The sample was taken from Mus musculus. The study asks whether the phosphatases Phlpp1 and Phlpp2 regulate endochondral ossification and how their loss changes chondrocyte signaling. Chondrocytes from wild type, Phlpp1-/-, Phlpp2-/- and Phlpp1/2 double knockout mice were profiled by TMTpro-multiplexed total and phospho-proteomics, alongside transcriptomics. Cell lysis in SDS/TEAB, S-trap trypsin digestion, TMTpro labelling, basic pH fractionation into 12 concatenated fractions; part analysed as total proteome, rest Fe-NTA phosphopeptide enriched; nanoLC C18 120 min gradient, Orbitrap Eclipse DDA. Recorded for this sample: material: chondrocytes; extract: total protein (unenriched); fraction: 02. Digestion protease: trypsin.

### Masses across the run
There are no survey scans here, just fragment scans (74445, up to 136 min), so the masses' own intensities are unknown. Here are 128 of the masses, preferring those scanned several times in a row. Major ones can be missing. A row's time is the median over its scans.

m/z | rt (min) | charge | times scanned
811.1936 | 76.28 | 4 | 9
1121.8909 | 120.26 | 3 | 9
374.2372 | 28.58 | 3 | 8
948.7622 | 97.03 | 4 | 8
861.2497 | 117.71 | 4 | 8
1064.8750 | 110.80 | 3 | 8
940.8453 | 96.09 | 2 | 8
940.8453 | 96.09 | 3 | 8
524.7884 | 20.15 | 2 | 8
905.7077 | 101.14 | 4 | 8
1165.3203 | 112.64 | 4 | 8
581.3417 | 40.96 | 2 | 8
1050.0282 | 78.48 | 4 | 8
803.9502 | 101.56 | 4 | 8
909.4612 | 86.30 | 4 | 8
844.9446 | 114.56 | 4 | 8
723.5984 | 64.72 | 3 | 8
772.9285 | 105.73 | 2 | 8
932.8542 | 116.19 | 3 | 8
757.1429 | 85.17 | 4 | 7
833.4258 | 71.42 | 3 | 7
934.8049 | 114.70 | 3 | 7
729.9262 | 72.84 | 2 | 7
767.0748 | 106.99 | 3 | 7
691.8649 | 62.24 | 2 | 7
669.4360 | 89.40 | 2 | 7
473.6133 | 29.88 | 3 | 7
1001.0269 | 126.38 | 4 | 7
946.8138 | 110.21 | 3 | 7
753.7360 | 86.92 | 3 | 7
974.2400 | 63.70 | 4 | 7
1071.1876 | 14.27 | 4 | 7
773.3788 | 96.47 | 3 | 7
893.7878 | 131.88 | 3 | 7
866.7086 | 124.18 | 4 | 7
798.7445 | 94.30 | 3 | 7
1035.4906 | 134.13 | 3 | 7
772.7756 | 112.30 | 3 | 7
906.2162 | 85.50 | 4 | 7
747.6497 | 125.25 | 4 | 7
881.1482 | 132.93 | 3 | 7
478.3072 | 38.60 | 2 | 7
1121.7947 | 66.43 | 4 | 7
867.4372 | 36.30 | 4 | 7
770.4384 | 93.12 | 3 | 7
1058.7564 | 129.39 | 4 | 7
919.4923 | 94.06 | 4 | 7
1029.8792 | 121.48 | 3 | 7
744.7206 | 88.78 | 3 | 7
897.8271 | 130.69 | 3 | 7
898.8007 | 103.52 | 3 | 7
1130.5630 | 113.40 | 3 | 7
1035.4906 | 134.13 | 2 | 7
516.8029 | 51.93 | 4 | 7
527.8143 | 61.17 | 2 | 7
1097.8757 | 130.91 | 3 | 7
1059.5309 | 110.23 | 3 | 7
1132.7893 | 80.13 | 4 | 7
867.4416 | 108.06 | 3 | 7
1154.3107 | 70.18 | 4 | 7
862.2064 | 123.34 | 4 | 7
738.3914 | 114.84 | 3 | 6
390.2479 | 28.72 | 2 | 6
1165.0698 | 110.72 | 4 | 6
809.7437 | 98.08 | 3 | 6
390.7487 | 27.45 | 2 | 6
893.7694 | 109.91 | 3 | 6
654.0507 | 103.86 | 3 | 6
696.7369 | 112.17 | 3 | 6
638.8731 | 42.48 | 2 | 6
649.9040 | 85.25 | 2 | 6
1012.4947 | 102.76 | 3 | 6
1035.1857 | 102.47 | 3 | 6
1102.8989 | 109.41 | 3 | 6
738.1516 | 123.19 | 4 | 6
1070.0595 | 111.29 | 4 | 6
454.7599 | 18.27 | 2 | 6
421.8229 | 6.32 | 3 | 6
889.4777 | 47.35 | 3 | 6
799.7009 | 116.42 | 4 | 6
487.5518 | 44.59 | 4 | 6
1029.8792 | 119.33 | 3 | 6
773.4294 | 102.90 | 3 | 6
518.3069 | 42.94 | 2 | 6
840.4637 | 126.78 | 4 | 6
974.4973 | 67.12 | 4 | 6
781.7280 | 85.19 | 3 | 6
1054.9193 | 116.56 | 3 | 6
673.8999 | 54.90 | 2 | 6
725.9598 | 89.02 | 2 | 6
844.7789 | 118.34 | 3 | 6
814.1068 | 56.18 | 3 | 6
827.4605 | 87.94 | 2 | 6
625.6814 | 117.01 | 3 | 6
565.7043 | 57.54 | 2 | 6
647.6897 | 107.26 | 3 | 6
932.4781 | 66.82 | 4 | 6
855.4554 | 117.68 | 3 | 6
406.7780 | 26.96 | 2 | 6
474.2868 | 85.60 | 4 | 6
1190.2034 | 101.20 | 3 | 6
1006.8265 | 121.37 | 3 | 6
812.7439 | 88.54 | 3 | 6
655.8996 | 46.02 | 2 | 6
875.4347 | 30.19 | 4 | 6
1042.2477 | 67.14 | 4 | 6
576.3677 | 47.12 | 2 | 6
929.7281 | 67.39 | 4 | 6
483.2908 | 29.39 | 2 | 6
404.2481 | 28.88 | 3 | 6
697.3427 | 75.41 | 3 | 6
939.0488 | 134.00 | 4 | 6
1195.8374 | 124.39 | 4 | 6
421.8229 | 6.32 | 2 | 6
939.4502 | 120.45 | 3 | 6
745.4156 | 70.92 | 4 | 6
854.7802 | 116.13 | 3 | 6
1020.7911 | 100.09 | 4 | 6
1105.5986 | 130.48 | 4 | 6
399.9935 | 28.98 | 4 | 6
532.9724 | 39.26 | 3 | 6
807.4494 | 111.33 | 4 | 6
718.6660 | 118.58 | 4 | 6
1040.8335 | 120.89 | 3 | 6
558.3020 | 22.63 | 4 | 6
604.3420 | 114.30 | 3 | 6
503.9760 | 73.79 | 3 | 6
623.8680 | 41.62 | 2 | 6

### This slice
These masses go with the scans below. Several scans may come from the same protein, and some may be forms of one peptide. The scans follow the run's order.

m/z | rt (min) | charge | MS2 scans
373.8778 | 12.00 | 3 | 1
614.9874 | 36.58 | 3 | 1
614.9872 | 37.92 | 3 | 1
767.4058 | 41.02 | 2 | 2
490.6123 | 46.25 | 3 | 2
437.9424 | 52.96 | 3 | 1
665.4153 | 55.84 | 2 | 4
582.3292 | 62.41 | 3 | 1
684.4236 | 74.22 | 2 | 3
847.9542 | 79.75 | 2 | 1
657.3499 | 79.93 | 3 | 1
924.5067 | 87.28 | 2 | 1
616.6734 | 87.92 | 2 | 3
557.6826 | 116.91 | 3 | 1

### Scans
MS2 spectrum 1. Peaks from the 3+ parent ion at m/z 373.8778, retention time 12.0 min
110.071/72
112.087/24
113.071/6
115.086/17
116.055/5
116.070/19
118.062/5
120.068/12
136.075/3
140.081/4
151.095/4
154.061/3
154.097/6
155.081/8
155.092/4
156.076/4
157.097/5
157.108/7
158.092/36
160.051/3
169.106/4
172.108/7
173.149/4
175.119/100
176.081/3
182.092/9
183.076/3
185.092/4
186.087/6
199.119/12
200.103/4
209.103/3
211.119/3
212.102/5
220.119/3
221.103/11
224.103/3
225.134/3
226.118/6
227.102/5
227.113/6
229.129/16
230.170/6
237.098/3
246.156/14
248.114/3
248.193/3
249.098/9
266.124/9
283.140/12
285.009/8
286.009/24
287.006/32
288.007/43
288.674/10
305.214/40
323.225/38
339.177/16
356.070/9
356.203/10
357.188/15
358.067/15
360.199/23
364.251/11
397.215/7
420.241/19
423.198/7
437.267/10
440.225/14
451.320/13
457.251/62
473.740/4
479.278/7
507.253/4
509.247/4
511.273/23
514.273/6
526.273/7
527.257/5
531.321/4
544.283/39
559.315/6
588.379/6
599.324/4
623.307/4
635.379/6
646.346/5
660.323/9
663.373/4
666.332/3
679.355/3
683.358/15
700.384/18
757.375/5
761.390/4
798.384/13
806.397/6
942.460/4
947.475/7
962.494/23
Fragment annotation: 175.119 [y1 +R], 360.199 [y3 +GQ], 457.251 [y4 +P], 229.129 [y4²⁺], 544.283 [y5 +S], 700.384 [y6 +R], 420.241 [b1 +[+304.2071]-D], 288.674 [b2²⁺ +R], 663.373 [b3 +S], 157.108 [y1-H2O], 158.092 [y1-NH3], 440.225 [y4-NH3], 526.273 [y5-H2O], 527.257 [y5-NH3], 683.358 [y6-NH3], 559.315 [b2-NH3], 646.346 [b3-NH3], 635.379 [a3], 283.140 [PGQ internal], 112.087 [immonium R-NH3], 305.214 [intact tag]
Putative peptide: [+304.2071]-DRSPGQR
Assignment confidence: 98%

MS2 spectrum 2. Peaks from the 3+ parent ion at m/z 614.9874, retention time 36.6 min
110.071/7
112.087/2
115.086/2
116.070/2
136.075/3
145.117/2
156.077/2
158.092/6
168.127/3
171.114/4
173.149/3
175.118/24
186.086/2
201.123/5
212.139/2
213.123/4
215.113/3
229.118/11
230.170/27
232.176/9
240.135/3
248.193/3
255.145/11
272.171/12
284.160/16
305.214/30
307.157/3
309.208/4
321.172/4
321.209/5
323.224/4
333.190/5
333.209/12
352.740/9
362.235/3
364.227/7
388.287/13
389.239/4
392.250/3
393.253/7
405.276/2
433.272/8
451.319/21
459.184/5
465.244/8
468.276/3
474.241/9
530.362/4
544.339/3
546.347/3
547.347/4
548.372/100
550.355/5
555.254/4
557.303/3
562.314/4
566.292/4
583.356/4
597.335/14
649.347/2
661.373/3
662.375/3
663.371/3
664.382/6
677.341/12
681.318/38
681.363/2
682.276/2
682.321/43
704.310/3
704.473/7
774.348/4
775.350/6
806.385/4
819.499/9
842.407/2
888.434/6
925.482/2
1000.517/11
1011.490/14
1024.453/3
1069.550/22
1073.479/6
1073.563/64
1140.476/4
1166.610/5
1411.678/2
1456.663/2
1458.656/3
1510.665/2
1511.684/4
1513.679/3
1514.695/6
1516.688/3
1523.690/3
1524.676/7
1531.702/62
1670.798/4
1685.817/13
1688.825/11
Fragment annotation: 175.118 [y1 +R], 272.171 [y2 +P], 704.473 [y3 +K[+304.2071]], 352.740 [y3²⁺], 819.499 [y4 +D], 1166.610 [y6 +EW[+31.9898]], 433.272 [b1 +[+304.2071]-Q], 562.314 [b2 +E], 677.341 [b3 +D], 806.385 [b4 +E], 1024.453 [b5 +W[+31.9898]], 158.092 [y1-NH3], 255.145 [y2-NH3], 405.276 [a1], 649.347 [a3], 112.087 [immonium R-NH3], 305.214 [intact tag]
Putative peptide: [+304.2071]-QEDEW[+31.9898]DK[+304.2071]PR
Assignment confidence: 40%

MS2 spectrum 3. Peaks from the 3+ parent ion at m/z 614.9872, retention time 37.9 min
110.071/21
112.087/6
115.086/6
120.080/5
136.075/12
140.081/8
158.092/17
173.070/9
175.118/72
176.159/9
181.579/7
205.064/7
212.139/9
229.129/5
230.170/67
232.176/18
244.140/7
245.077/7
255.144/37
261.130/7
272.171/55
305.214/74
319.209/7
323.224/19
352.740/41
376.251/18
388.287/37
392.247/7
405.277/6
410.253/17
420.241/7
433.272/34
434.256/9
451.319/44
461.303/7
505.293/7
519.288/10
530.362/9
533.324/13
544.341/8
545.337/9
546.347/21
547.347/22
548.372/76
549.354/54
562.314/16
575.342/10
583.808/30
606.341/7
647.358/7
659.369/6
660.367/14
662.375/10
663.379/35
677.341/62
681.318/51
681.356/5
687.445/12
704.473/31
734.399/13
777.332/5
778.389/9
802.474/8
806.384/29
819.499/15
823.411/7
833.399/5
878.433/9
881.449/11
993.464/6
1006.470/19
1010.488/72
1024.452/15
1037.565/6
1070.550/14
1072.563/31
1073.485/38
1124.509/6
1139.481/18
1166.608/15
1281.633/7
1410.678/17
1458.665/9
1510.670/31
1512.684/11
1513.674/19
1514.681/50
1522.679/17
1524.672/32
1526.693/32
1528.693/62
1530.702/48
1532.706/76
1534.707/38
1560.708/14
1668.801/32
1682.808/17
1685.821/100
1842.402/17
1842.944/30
Fragment annotation: 175.118 [y1 +R], 272.171 [y2 +P], 704.473 [y3 +K[+304.2071]], 352.740 [y3²⁺], 819.499 [y4 +D], 410.253 [y4²⁺], 1037.565 [y5 +W[+31.9898]], 519.288 [y5²⁺], 1166.608 [y6 +E], 583.808 [y6²⁺], 1281.633 [y7 +D], 1410.678 [y8 +E], 433.272 [b1 +[+304.2071]-Q], 562.314 [b2 +E], 677.341 [b3 +D], 806.384 [b4 +E], 1024.452 [b5 +W[+31.9898]], 1139.481 [b6 +D], 158.092 [y1-NH3], 255.144 [y2-NH3], 687.445 [y3-NH3], 802.474 [y4-NH3], 405.277 [a1], 778.389 [a4], 1842.944 [precursor], 112.087 [immonium R-NH3], 305.214 [intact tag]
Putative peptide: [+304.2071]-QEDEW[+31.9898]DK[+304.2071]PR
Assignment confidence: 90%

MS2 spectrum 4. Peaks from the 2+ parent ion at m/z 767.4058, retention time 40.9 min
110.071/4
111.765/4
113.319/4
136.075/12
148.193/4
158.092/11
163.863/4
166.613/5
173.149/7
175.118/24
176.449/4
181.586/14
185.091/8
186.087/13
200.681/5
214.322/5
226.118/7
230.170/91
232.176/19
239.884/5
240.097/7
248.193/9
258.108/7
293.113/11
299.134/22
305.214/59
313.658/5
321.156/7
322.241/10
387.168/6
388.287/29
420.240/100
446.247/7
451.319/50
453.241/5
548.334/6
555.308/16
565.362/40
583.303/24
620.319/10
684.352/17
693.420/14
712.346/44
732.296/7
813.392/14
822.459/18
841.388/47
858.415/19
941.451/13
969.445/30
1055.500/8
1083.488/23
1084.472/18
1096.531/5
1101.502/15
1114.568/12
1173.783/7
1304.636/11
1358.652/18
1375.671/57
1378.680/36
Fragment annotation: 451.319 [y1 +K[+304.2071]], 565.362 [y2 +N], 693.420 [y3 +Q], 822.459 [y4 +E], 1114.568 [y6 +YE], 420.240 [b1 +[+304.2071]-D], 583.303 [b2 +Y], 712.346 [b3 +E], 841.388 [b4 +E], 969.445 [b5 +Q], 1083.488 [b6 +N], 548.334 [y2-NH3], 555.308 [a2], 684.352 [a3], 813.392 [a4], 941.451 [a5], 1055.500 [a6], 240.097 [EQ-H2O internal], 258.108 [EQ internal], 293.113 [YE internal], 136.075 [immonium Y], 305.214 [intact tag]
Putative peptide: [+304.2071]-DYEEQNK[+304.2071]
Assignment confidence: 99%

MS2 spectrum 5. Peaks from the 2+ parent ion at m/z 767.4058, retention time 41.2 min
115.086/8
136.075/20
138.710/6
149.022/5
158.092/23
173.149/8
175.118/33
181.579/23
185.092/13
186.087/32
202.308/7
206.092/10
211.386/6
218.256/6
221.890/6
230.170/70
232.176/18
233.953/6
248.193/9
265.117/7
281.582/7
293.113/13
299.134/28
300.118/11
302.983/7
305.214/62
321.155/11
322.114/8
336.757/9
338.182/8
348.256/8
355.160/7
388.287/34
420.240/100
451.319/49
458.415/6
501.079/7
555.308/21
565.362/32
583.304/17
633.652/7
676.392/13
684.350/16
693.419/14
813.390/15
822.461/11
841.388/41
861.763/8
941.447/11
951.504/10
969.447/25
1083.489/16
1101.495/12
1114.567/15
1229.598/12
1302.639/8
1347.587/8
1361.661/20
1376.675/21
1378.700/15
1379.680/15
The same precursor as scan 4 and at about the same time. The peaks in common include that scan's b4, b5, b6, y1, y2, y3, y4 and y6.
Fragment annotation: 451.319 [y1 +K[+304.2071]], 565.362 [y2 +N], 693.419 [y3 +Q], 822.461 [y4 +E], 951.504 [y5 +E], 1114.567 [y6 +Y], 420.240 [b1 +[+304.2071]-D], 583.304 [b2 +Y], 841.388 [b4 +EE], 969.447 [b5 +Q], 1083.489 [b6 +N], 676.392 [y3-NH3], 555.308 [a2], 684.350 [a3], 813.390 [a4], 941.447 [a5], 136.075 [immonium Y], 305.214 [intact tag]
Putative peptide: [+304.2071]-DYEEQNK[+304.2071]
Assignment confidence: 99%

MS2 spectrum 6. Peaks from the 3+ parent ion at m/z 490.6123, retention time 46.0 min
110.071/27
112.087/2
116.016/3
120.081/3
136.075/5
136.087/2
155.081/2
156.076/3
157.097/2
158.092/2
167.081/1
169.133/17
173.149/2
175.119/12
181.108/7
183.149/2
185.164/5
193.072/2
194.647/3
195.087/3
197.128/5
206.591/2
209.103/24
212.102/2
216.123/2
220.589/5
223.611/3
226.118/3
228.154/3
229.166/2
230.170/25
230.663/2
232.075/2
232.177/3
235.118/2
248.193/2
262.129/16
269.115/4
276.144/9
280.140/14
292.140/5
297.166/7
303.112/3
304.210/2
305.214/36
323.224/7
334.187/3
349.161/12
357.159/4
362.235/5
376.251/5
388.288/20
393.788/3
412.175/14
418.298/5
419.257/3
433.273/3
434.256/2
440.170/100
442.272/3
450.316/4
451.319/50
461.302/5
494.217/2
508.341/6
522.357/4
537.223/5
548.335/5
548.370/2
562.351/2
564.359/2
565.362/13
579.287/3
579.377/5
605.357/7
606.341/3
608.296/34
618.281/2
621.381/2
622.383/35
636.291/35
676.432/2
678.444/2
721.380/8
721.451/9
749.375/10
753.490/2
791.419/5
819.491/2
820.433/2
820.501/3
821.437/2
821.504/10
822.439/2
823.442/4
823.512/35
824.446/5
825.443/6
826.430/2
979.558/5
Fragment annotation: 451.319 [y1 +K[+304.2071]], 565.362 [y2 +N], 622.383 [y3 +G], 721.451 [y4 +V], 209.103 [b2 +HA], 280.140 [b3 +A], 440.170 [b4 +C[+57.0215]], 220.589 [b4²⁺], 537.223 [b5 +P], 269.115 [b5²⁺], 636.291 [b6 +V], 749.375 [b7 +L], 548.335 [y2-NH3], 605.357 [y3-NH3], 262.129 [b3-H2O], 618.281 [b6-H2O], 181.108 [a2], 412.175 [a4], 608.296 [a6], 721.380 [a7], 157.097 [VG internal], 169.133 [PV-CO internal], 197.128 [PV internal], 232.075 [AC[+57.0215] internal], 303.112 [AAC[+57.0215] internal], 357.159 [C[+57.0215]PV internal], 110.071 [immonium H], 305.214 [intact tag]
Putative peptide: HAAC[+57.0215]PVLVGNK[+304.2071]
Assignment confidence: 99%

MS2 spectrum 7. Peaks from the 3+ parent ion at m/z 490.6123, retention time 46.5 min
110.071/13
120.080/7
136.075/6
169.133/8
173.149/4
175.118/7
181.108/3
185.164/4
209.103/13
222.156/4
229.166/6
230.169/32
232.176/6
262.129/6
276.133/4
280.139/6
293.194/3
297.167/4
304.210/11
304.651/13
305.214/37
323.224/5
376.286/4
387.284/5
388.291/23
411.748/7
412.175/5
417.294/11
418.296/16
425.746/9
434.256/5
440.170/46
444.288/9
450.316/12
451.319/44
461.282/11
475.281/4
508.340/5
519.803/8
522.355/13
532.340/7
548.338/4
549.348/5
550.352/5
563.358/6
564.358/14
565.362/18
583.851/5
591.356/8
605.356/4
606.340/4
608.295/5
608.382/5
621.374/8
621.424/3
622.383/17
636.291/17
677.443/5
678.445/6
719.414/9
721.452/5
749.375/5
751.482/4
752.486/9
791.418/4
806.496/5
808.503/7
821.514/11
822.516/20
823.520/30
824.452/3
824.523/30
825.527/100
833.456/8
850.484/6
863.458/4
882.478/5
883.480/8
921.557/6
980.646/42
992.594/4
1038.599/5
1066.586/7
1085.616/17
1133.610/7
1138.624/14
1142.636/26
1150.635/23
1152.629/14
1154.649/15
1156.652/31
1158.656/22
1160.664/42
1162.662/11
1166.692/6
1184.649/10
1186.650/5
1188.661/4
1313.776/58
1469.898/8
Same precursor as scan 6. Recurring here: that scan's b3, b4, b6, b7, y1, y2, y3 and y4.
Fragment annotation: 451.319 [y1 +K[+304.2071]], 565.362 [y2 +N], 622.383 [y3 +G], 721.452 [y4 +V], 209.103 [b2 +HA], 280.139 [b3 +A], 440.170 [b4 +C[+57.0215]], 636.291 [b6 +PV], 749.375 [b7 +L], 548.338 [y2-NH3], 605.356 [y3-NH3], 262.129 [b3-H2O], 181.108 [a2], 412.175 [a4], 608.295 [a6], 110.071 [immonium H], 305.214 [intact tag]
Putative peptide: HAAC[+57.0215]PVLVGNK[+304.2071]
Assignment confidence: 99%

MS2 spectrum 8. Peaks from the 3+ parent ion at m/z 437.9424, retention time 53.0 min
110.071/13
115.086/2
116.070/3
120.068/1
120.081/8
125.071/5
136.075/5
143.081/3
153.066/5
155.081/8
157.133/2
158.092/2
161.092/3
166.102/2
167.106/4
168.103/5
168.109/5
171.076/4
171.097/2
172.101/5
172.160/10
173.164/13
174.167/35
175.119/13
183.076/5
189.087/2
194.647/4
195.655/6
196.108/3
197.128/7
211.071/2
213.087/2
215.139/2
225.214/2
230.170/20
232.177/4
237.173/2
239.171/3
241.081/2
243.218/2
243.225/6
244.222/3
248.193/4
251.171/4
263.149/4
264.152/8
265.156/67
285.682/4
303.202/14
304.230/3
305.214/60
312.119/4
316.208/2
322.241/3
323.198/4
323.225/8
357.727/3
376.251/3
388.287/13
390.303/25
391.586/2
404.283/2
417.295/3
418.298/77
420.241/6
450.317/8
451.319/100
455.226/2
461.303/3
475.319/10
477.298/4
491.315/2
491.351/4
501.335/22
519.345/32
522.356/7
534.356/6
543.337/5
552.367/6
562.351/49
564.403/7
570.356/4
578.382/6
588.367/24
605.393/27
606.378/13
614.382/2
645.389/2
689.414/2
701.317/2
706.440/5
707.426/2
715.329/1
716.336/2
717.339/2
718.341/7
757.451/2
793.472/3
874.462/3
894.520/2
Fragment annotation: 451.319 [y1 +K[+304.2071]], 534.356 [y2 +T[-18.0106]], 605.393 [y3 +A], 303.202 [y3²⁺], 706.440 [y4 +T], 793.472 [y5 +S], 894.520 [y6 +T], 418.298 [b1 +[+304.2071]-L], 519.345 [b2 +T], 606.378 [b3 +S], 707.426 [b4 +T], 501.335 [b2-H2O], 588.367 [b3-H2O], 689.414 [b4-H2O], 390.303 [a1], 491.351 [a2], 578.382 [a3], 305.214 [intact tag]
Putative peptide: [+304.2071]-LTSTAT[-18.0106]K[+304.2071]
Assignment confidence: 70%
Competing matches: [+304.2071]-LTST[-18.0106]ATK[+304.2071] 5%

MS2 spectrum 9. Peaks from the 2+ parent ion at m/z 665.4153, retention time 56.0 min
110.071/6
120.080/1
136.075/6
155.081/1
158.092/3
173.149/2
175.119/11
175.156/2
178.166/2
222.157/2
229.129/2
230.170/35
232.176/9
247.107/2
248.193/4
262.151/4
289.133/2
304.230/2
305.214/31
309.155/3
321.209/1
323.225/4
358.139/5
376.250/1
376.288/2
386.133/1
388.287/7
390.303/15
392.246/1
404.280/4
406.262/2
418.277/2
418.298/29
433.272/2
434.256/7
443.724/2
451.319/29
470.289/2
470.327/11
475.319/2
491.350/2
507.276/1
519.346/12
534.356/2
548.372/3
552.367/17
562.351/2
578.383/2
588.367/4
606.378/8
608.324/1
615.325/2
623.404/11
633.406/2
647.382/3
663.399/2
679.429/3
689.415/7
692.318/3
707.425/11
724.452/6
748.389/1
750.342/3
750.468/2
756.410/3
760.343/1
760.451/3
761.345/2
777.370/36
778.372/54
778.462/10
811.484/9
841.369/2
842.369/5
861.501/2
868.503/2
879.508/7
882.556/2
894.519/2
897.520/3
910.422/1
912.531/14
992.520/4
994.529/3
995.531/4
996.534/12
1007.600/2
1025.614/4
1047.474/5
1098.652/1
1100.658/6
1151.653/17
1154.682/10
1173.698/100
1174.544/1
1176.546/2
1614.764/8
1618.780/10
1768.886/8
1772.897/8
Fragment annotation: 451.319 [y1 +K[+304.2071]], 552.367 [y2 +T], 623.404 [y3 +A], 724.452 [y4 +T], 811.484 [y5 +S], 912.531 [y6 +T], 418.298 [b1 +[+304.2071]-L], 519.346 [b2 +T], 606.378 [b3 +S], 707.425 [b4 +T], 778.462 [b5 +A], 879.508 [b6 +T], 534.356 [y2-H2O], 894.519 [y6-H2O], 588.367 [b3-H2O], 689.415 [b4-H2O], 760.451 [b5-H2O], 861.501 [b6-H2O], 390.303 [a1], 491.350 [a2], 578.383 [a3], 679.429 [a4], 750.468 [a5], 305.214 [intact tag]
Putative peptide: [+304.2071]-LTSTATK[+304.2071]
Assignment confidence: 99%

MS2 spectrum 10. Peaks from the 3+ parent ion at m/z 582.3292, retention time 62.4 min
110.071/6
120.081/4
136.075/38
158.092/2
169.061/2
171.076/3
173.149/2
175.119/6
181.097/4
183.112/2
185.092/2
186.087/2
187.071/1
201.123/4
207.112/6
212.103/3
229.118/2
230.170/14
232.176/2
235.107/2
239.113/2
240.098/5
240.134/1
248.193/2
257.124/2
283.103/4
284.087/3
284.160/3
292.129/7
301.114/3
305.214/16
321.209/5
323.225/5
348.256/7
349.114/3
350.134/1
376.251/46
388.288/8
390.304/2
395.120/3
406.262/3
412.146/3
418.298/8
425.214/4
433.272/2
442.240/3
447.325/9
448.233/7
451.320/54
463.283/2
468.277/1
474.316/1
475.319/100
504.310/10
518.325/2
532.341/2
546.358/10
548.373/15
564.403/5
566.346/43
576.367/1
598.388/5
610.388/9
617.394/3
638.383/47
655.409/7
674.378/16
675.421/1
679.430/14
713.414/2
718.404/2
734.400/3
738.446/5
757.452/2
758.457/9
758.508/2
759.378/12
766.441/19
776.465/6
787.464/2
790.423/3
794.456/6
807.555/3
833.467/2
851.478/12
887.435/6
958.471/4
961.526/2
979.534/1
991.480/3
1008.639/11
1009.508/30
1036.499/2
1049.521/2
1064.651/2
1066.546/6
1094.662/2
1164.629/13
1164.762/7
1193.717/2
Fragment annotation: 451.320 [y1 +K[+304.2071]], 566.346 [y2 +D], 679.430 [y3 +L], 794.456 [y4 +D], 851.478 [y5 +G], 979.534 [y6 +Q], 376.251 [b1 +[+304.2071]-A], 475.319 [b2 +V], 638.383 [b3 +Y], 766.441 [b4 +Q], 1066.546 [b7 +QGD], 833.467 [y5-H2O], 961.526 [y6-H2O], 1049.521 [b7-NH3], 348.256 [a1], 447.325 [a2], 610.388 [a3], 738.446 [a4], 158.092 [QG-CO internal], 186.087 [QG internal], 201.123 [DL-CO internal], 229.118 [DL internal], 257.124 [QQ internal], 292.129 [YQ internal], 301.114 [QGD internal], 136.075 [immonium Y], 305.214 [intact tag]
Putative peptide: [+304.2071]-AVYQQGDLDK[+304.2071]
Assignment confidence: 99%

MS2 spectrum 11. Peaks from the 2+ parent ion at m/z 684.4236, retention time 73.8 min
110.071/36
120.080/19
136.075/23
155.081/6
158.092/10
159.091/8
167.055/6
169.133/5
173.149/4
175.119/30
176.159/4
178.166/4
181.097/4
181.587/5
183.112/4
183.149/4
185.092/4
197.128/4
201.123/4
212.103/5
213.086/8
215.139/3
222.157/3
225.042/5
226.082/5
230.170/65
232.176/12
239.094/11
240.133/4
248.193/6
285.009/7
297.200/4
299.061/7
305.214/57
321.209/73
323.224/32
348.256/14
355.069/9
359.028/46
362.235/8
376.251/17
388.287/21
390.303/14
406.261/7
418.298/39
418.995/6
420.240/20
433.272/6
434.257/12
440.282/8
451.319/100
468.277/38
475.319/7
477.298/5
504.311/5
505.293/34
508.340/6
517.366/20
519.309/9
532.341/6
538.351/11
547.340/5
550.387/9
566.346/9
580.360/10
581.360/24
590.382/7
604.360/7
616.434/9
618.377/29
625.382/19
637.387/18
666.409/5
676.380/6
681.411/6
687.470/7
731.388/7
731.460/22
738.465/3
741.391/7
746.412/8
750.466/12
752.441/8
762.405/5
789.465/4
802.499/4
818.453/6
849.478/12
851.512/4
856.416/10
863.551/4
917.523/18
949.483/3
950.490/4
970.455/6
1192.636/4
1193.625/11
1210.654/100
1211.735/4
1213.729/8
Fragment annotation: 451.319 [y1 +K[+304.2071]], 566.346 [y2 +D], 637.387 [y3 +A], 750.466 [y4 +I], 863.551 [y5 +I], 376.251 [b1 +[+304.2071]-A], 505.293 [b2 +E], 618.377 [b3 +I], 731.460 [b4 +I], 802.499 [b5 +A], 917.523 [b6 +D], 348.256 [a1], 477.298 [a2], 590.382 [a3], 305.214 [intact tag]
Putative peptide: [+304.2071]-AEIIADK[+304.2071]
Assignment confidence: 99%

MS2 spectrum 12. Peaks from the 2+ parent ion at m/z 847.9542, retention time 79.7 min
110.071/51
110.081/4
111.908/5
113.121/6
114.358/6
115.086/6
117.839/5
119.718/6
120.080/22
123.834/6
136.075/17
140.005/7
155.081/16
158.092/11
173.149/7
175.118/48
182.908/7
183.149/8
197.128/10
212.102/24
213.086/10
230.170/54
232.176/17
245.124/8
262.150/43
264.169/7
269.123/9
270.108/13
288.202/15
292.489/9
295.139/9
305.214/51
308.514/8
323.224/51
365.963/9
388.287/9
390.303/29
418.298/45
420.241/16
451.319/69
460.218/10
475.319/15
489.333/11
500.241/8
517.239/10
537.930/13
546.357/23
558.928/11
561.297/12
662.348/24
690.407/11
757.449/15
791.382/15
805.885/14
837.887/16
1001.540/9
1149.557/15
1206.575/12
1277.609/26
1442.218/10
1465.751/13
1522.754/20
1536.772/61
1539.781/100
Fragment annotation: 175.118 [y1 +R], 262.150 [y2 +S], 561.297 [y5 +VAE], 662.348 [y6 +T], 791.382 [y7 +E], 1149.557 [y10 +PNF], 1206.575 [y11 +G], 1277.609 [y12 +A], 418.298 [b1 +[+304.2071]-L], 489.333 [b2 +A], 546.357 [b3 +G], 757.449 [b5 +PN], 158.092 [y1-NH3], 245.124 [y2-NH3], 390.303 [a1], 269.123 [GPN internal], 120.080 [immonium F], 305.214 [intact tag]
Putative peptide: [+304.2071]-LAGPNFETVAESR
Assignment confidence: 99%

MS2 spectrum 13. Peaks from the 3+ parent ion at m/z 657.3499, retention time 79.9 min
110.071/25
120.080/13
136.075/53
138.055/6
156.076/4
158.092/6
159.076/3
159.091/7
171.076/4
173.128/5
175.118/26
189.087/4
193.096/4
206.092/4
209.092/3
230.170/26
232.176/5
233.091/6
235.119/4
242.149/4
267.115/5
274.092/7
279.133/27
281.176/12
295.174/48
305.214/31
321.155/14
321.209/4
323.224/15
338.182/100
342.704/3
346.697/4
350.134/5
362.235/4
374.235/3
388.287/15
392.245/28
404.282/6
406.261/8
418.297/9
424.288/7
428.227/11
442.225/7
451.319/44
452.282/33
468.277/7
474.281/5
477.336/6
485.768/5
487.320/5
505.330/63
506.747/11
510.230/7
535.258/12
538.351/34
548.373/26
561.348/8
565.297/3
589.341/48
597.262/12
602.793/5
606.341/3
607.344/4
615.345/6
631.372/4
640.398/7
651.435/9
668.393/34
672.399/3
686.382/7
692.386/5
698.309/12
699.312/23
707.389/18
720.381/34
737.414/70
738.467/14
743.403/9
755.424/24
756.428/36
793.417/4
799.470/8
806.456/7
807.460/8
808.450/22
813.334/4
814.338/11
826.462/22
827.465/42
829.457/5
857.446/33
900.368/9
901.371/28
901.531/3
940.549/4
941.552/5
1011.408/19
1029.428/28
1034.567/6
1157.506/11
Fragment annotation: 451.319 [y1 +K[+304.2071]], 538.351 [y2 +S], 651.435 [y3 +L], 738.467 [y4 +S], 901.531 [y5 +Y], 452.282 [b1 +[+304.2071]-F], 589.341 [b2 +H], 295.174 [b2²⁺], 720.381 [b3 +M], 442.225 [b4²⁺ +Y], 506.747 [b5²⁺ +E], 535.258 [b6²⁺ +G], 940.549 [y6-H2O], 424.288 [a1], 561.348 [a2], 692.386 [a3], 350.134 [YEG internal], 110.071 [immonium H], 120.080 [immonium F], 136.075 [immonium Y], 305.214 [intact tag], 941.552 [y6-H2O isotope]
Putative peptide: [+304.2071]-FHMYEGYSLSK[+304.2071]
Assignment confidence: 99%

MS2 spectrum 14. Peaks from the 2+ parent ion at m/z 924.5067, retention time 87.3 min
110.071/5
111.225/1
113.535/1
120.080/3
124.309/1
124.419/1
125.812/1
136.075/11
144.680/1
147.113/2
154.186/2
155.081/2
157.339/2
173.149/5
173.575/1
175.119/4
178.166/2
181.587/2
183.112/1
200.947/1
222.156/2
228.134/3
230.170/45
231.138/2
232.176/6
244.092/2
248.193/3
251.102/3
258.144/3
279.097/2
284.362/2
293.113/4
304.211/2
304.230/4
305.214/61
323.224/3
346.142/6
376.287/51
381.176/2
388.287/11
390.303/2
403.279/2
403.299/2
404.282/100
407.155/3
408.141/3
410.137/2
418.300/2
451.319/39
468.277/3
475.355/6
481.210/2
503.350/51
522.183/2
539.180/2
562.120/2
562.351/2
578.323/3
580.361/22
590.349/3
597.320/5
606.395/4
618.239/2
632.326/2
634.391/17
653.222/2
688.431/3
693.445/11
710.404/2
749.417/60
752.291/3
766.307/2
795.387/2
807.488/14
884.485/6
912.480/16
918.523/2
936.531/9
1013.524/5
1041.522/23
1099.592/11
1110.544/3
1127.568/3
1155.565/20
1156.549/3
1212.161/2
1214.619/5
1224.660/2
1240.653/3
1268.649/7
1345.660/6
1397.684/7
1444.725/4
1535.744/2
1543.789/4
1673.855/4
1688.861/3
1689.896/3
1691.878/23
Fragment annotation: 451.319 [y1 +K[+304.2071]], 580.361 [y2 +E], 693.445 [y3 +L], 807.488 [y4 +N], 936.531 [y5 +E], 1099.592 [y6 +Y], 1214.619 [y7 +D], 1345.660 [y8 +M], 1444.725 [y9 +V], 404.282 [b1 +[+304.2071]-V], 503.350 [b2 +V], 634.391 [b3 +M], 749.417 [b4 +D], 912.480 [b5 +Y], 1041.522 [b6 +E], 1155.565 [b7 +N], 1268.649 [b8 +L], 1397.684 [b9 +E], 562.351 [y2-H2O], 918.523 [y5-H2O], 376.287 [a1], 475.355 [a2], 606.395 [a3], 884.485 [a5], 1013.524 [a6], 1127.568 [a7], 1240.653 [a8], 228.134 [NL internal], 244.092 [EN internal], 251.102 [DY-CO internal], 279.097 [DY internal], 293.113 [YE internal], 346.142 [VMD internal], 407.155 [YEN internal], 408.141 [DYE internal], 410.137 [MDY internal], 522.183 [DYEN internal], 539.180 [MDYE internal], 136.075 [immonium Y], 305.214 [intact tag]
Putative peptide: [+304.2071]-VVMDYENLEK[+304.2071]
Assignment confidence: 99%

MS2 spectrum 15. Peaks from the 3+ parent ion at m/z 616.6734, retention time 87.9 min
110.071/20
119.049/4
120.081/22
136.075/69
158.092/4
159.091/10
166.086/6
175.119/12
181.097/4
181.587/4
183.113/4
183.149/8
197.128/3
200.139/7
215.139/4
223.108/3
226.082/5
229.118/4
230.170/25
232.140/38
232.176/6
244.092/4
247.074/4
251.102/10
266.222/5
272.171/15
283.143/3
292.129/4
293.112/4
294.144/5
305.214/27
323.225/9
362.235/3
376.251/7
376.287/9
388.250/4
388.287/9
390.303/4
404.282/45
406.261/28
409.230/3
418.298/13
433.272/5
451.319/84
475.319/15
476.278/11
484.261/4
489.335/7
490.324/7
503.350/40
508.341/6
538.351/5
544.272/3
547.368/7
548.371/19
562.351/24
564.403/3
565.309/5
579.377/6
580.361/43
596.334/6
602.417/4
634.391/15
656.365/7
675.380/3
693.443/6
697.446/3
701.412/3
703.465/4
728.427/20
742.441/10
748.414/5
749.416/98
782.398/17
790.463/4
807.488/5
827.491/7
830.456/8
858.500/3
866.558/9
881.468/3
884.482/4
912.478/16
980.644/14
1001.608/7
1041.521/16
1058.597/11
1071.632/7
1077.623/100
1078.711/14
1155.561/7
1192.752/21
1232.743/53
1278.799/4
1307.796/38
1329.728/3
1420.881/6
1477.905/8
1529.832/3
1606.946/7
Same neutral mass as scan 14, at another charge. Shared peaks include that scan's b4, b5, b6, b7, y1, y2, y3 and y4.
Fragment annotation: 451.319 [y1 +K[+304.2071]], 580.361 [y2 +E], 693.443 [y3 +L], 807.488 [y4 +N], 404.282 [b1 +[+304.2071]-V], 503.350 [b2 +V], 634.391 [b3 +M], 749.416 [b4 +D], 912.478 [b5 +Y], 1041.521 [b6 +E], 1155.561 [b7 +N], 562.351 [y2-H2O], 790.463 [y4-NH3], 376.287 [a1], 884.482 [a5], 136.075 [immonium Y], 305.214 [intact tag]
Putative peptide: [+304.2071]-VVMDYENLEK[+304.2071]
Assignment confidence: 99%

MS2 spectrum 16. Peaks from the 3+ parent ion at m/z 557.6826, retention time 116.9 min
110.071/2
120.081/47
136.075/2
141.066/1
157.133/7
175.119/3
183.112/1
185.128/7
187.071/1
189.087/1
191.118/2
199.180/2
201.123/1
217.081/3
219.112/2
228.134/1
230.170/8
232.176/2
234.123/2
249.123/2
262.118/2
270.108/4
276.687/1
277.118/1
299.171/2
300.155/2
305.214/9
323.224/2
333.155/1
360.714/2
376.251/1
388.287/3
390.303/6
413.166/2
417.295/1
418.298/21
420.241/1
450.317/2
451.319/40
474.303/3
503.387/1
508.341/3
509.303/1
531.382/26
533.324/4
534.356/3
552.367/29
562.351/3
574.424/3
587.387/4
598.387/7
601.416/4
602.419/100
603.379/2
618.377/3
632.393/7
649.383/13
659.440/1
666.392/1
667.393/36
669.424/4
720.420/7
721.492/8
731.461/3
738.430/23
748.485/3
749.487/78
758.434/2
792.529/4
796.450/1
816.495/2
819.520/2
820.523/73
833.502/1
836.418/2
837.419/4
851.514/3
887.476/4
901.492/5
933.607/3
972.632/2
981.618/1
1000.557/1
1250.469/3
Fragment annotation: 451.319 [y1 +K[+304.2071]], 552.367 [y2 +T], 276.687 [y2²⁺], 667.393 [y3 +D], 738.430 [y4 +A], 851.514 [y5 +L], 418.298 [b1 +[+304.2071]-L], 531.382 [b2 +L], 602.419 [b3 +A], 749.487 [b4 +F], 820.523 [b5 +A], 933.607 [b6 +L], 534.356 [y2-H2O], 649.383 [y3-H2O], 720.420 [y4-H2O], 360.714 [y4-H2O²⁺], 833.502 [y5-H2O], 390.303 [a1], 503.387 [a2], 574.424 [a3], 721.492 [a4], 792.529 [a5], 157.133 [LA-CO internal], 185.128 [LA internal], 187.071 [AD internal], 189.087 [DT-CO internal], 191.118 [AF-CO internal], 217.081 [DT internal], 219.112 [AF internal], 300.155 [LAD internal], 120.081 [immonium F], 305.214 [intact tag]
Putative peptide: [+304.2071]-LLAFALADTK[+304.2071]
Assignment confidence: 99%

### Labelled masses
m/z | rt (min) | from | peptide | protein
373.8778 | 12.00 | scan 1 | [+304.2071]-DRSPGQR | Hacl1
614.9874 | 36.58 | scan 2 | [+304.2071]-QEDEW[+31.9898]DK[+304.2071]PR (only a guess) | P4ha1, if the peptide is right
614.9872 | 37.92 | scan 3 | [+304.2071]-QEDEW[+31.9898]DK[+304.2071]PR | P4ha1
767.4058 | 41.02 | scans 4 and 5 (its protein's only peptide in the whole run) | [+304.2071]-DYEEQNK[+304.2071] | Csf1 (rests on one peptide)
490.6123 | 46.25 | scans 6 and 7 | HAAC[+57.0215]PVLVGNK[+304.2071] | P4ha1
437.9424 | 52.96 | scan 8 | [+304.2071]-LTSTAT[-18.0106]K[+304.2071] (uncertain) | P4ha1, if the peptide is right
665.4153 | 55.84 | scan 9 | [+304.2071]-LTSTATK[+304.2071] | P4ha1
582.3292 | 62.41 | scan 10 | [+304.2071]-AVYQQGDLDK[+304.2071] | P4ha1
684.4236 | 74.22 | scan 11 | [+304.2071]-AEIIADK[+304.2071] | Hnrnpa0
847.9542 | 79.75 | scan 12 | [+304.2071]-LAGPNFETVAESR | Pnp
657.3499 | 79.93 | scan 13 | [+304.2071]-FHMYEGYSLSK[+304.2071] | Pnp
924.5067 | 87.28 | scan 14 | [+304.2071]-VVMDYENLEK[+304.2071] | Pnp
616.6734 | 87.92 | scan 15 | [+304.2071]-VVMDYENLEK[+304.2071] | Pnp
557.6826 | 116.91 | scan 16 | [+304.2071]-LLAFALADTK[+304.2071] | Anapc4

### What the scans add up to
- Scans 3, 6, 7, 9 and 10: 4 peptides of Prolyl 4-hydroxylase subunit alpha-1 (P4ha1, Q60715). These scans cover residues 66-72, 214-223, 328-336 and 500-510 of its 534 residues. Scans 2 and 8 may belong here too.
- Scans 12, 13, 14 and 15: 3 peptides of Purine nucleoside phosphorylase (Pnp, P23492). These scans cover residues 85-95, 195-207 and 245-254 of its 289 residues.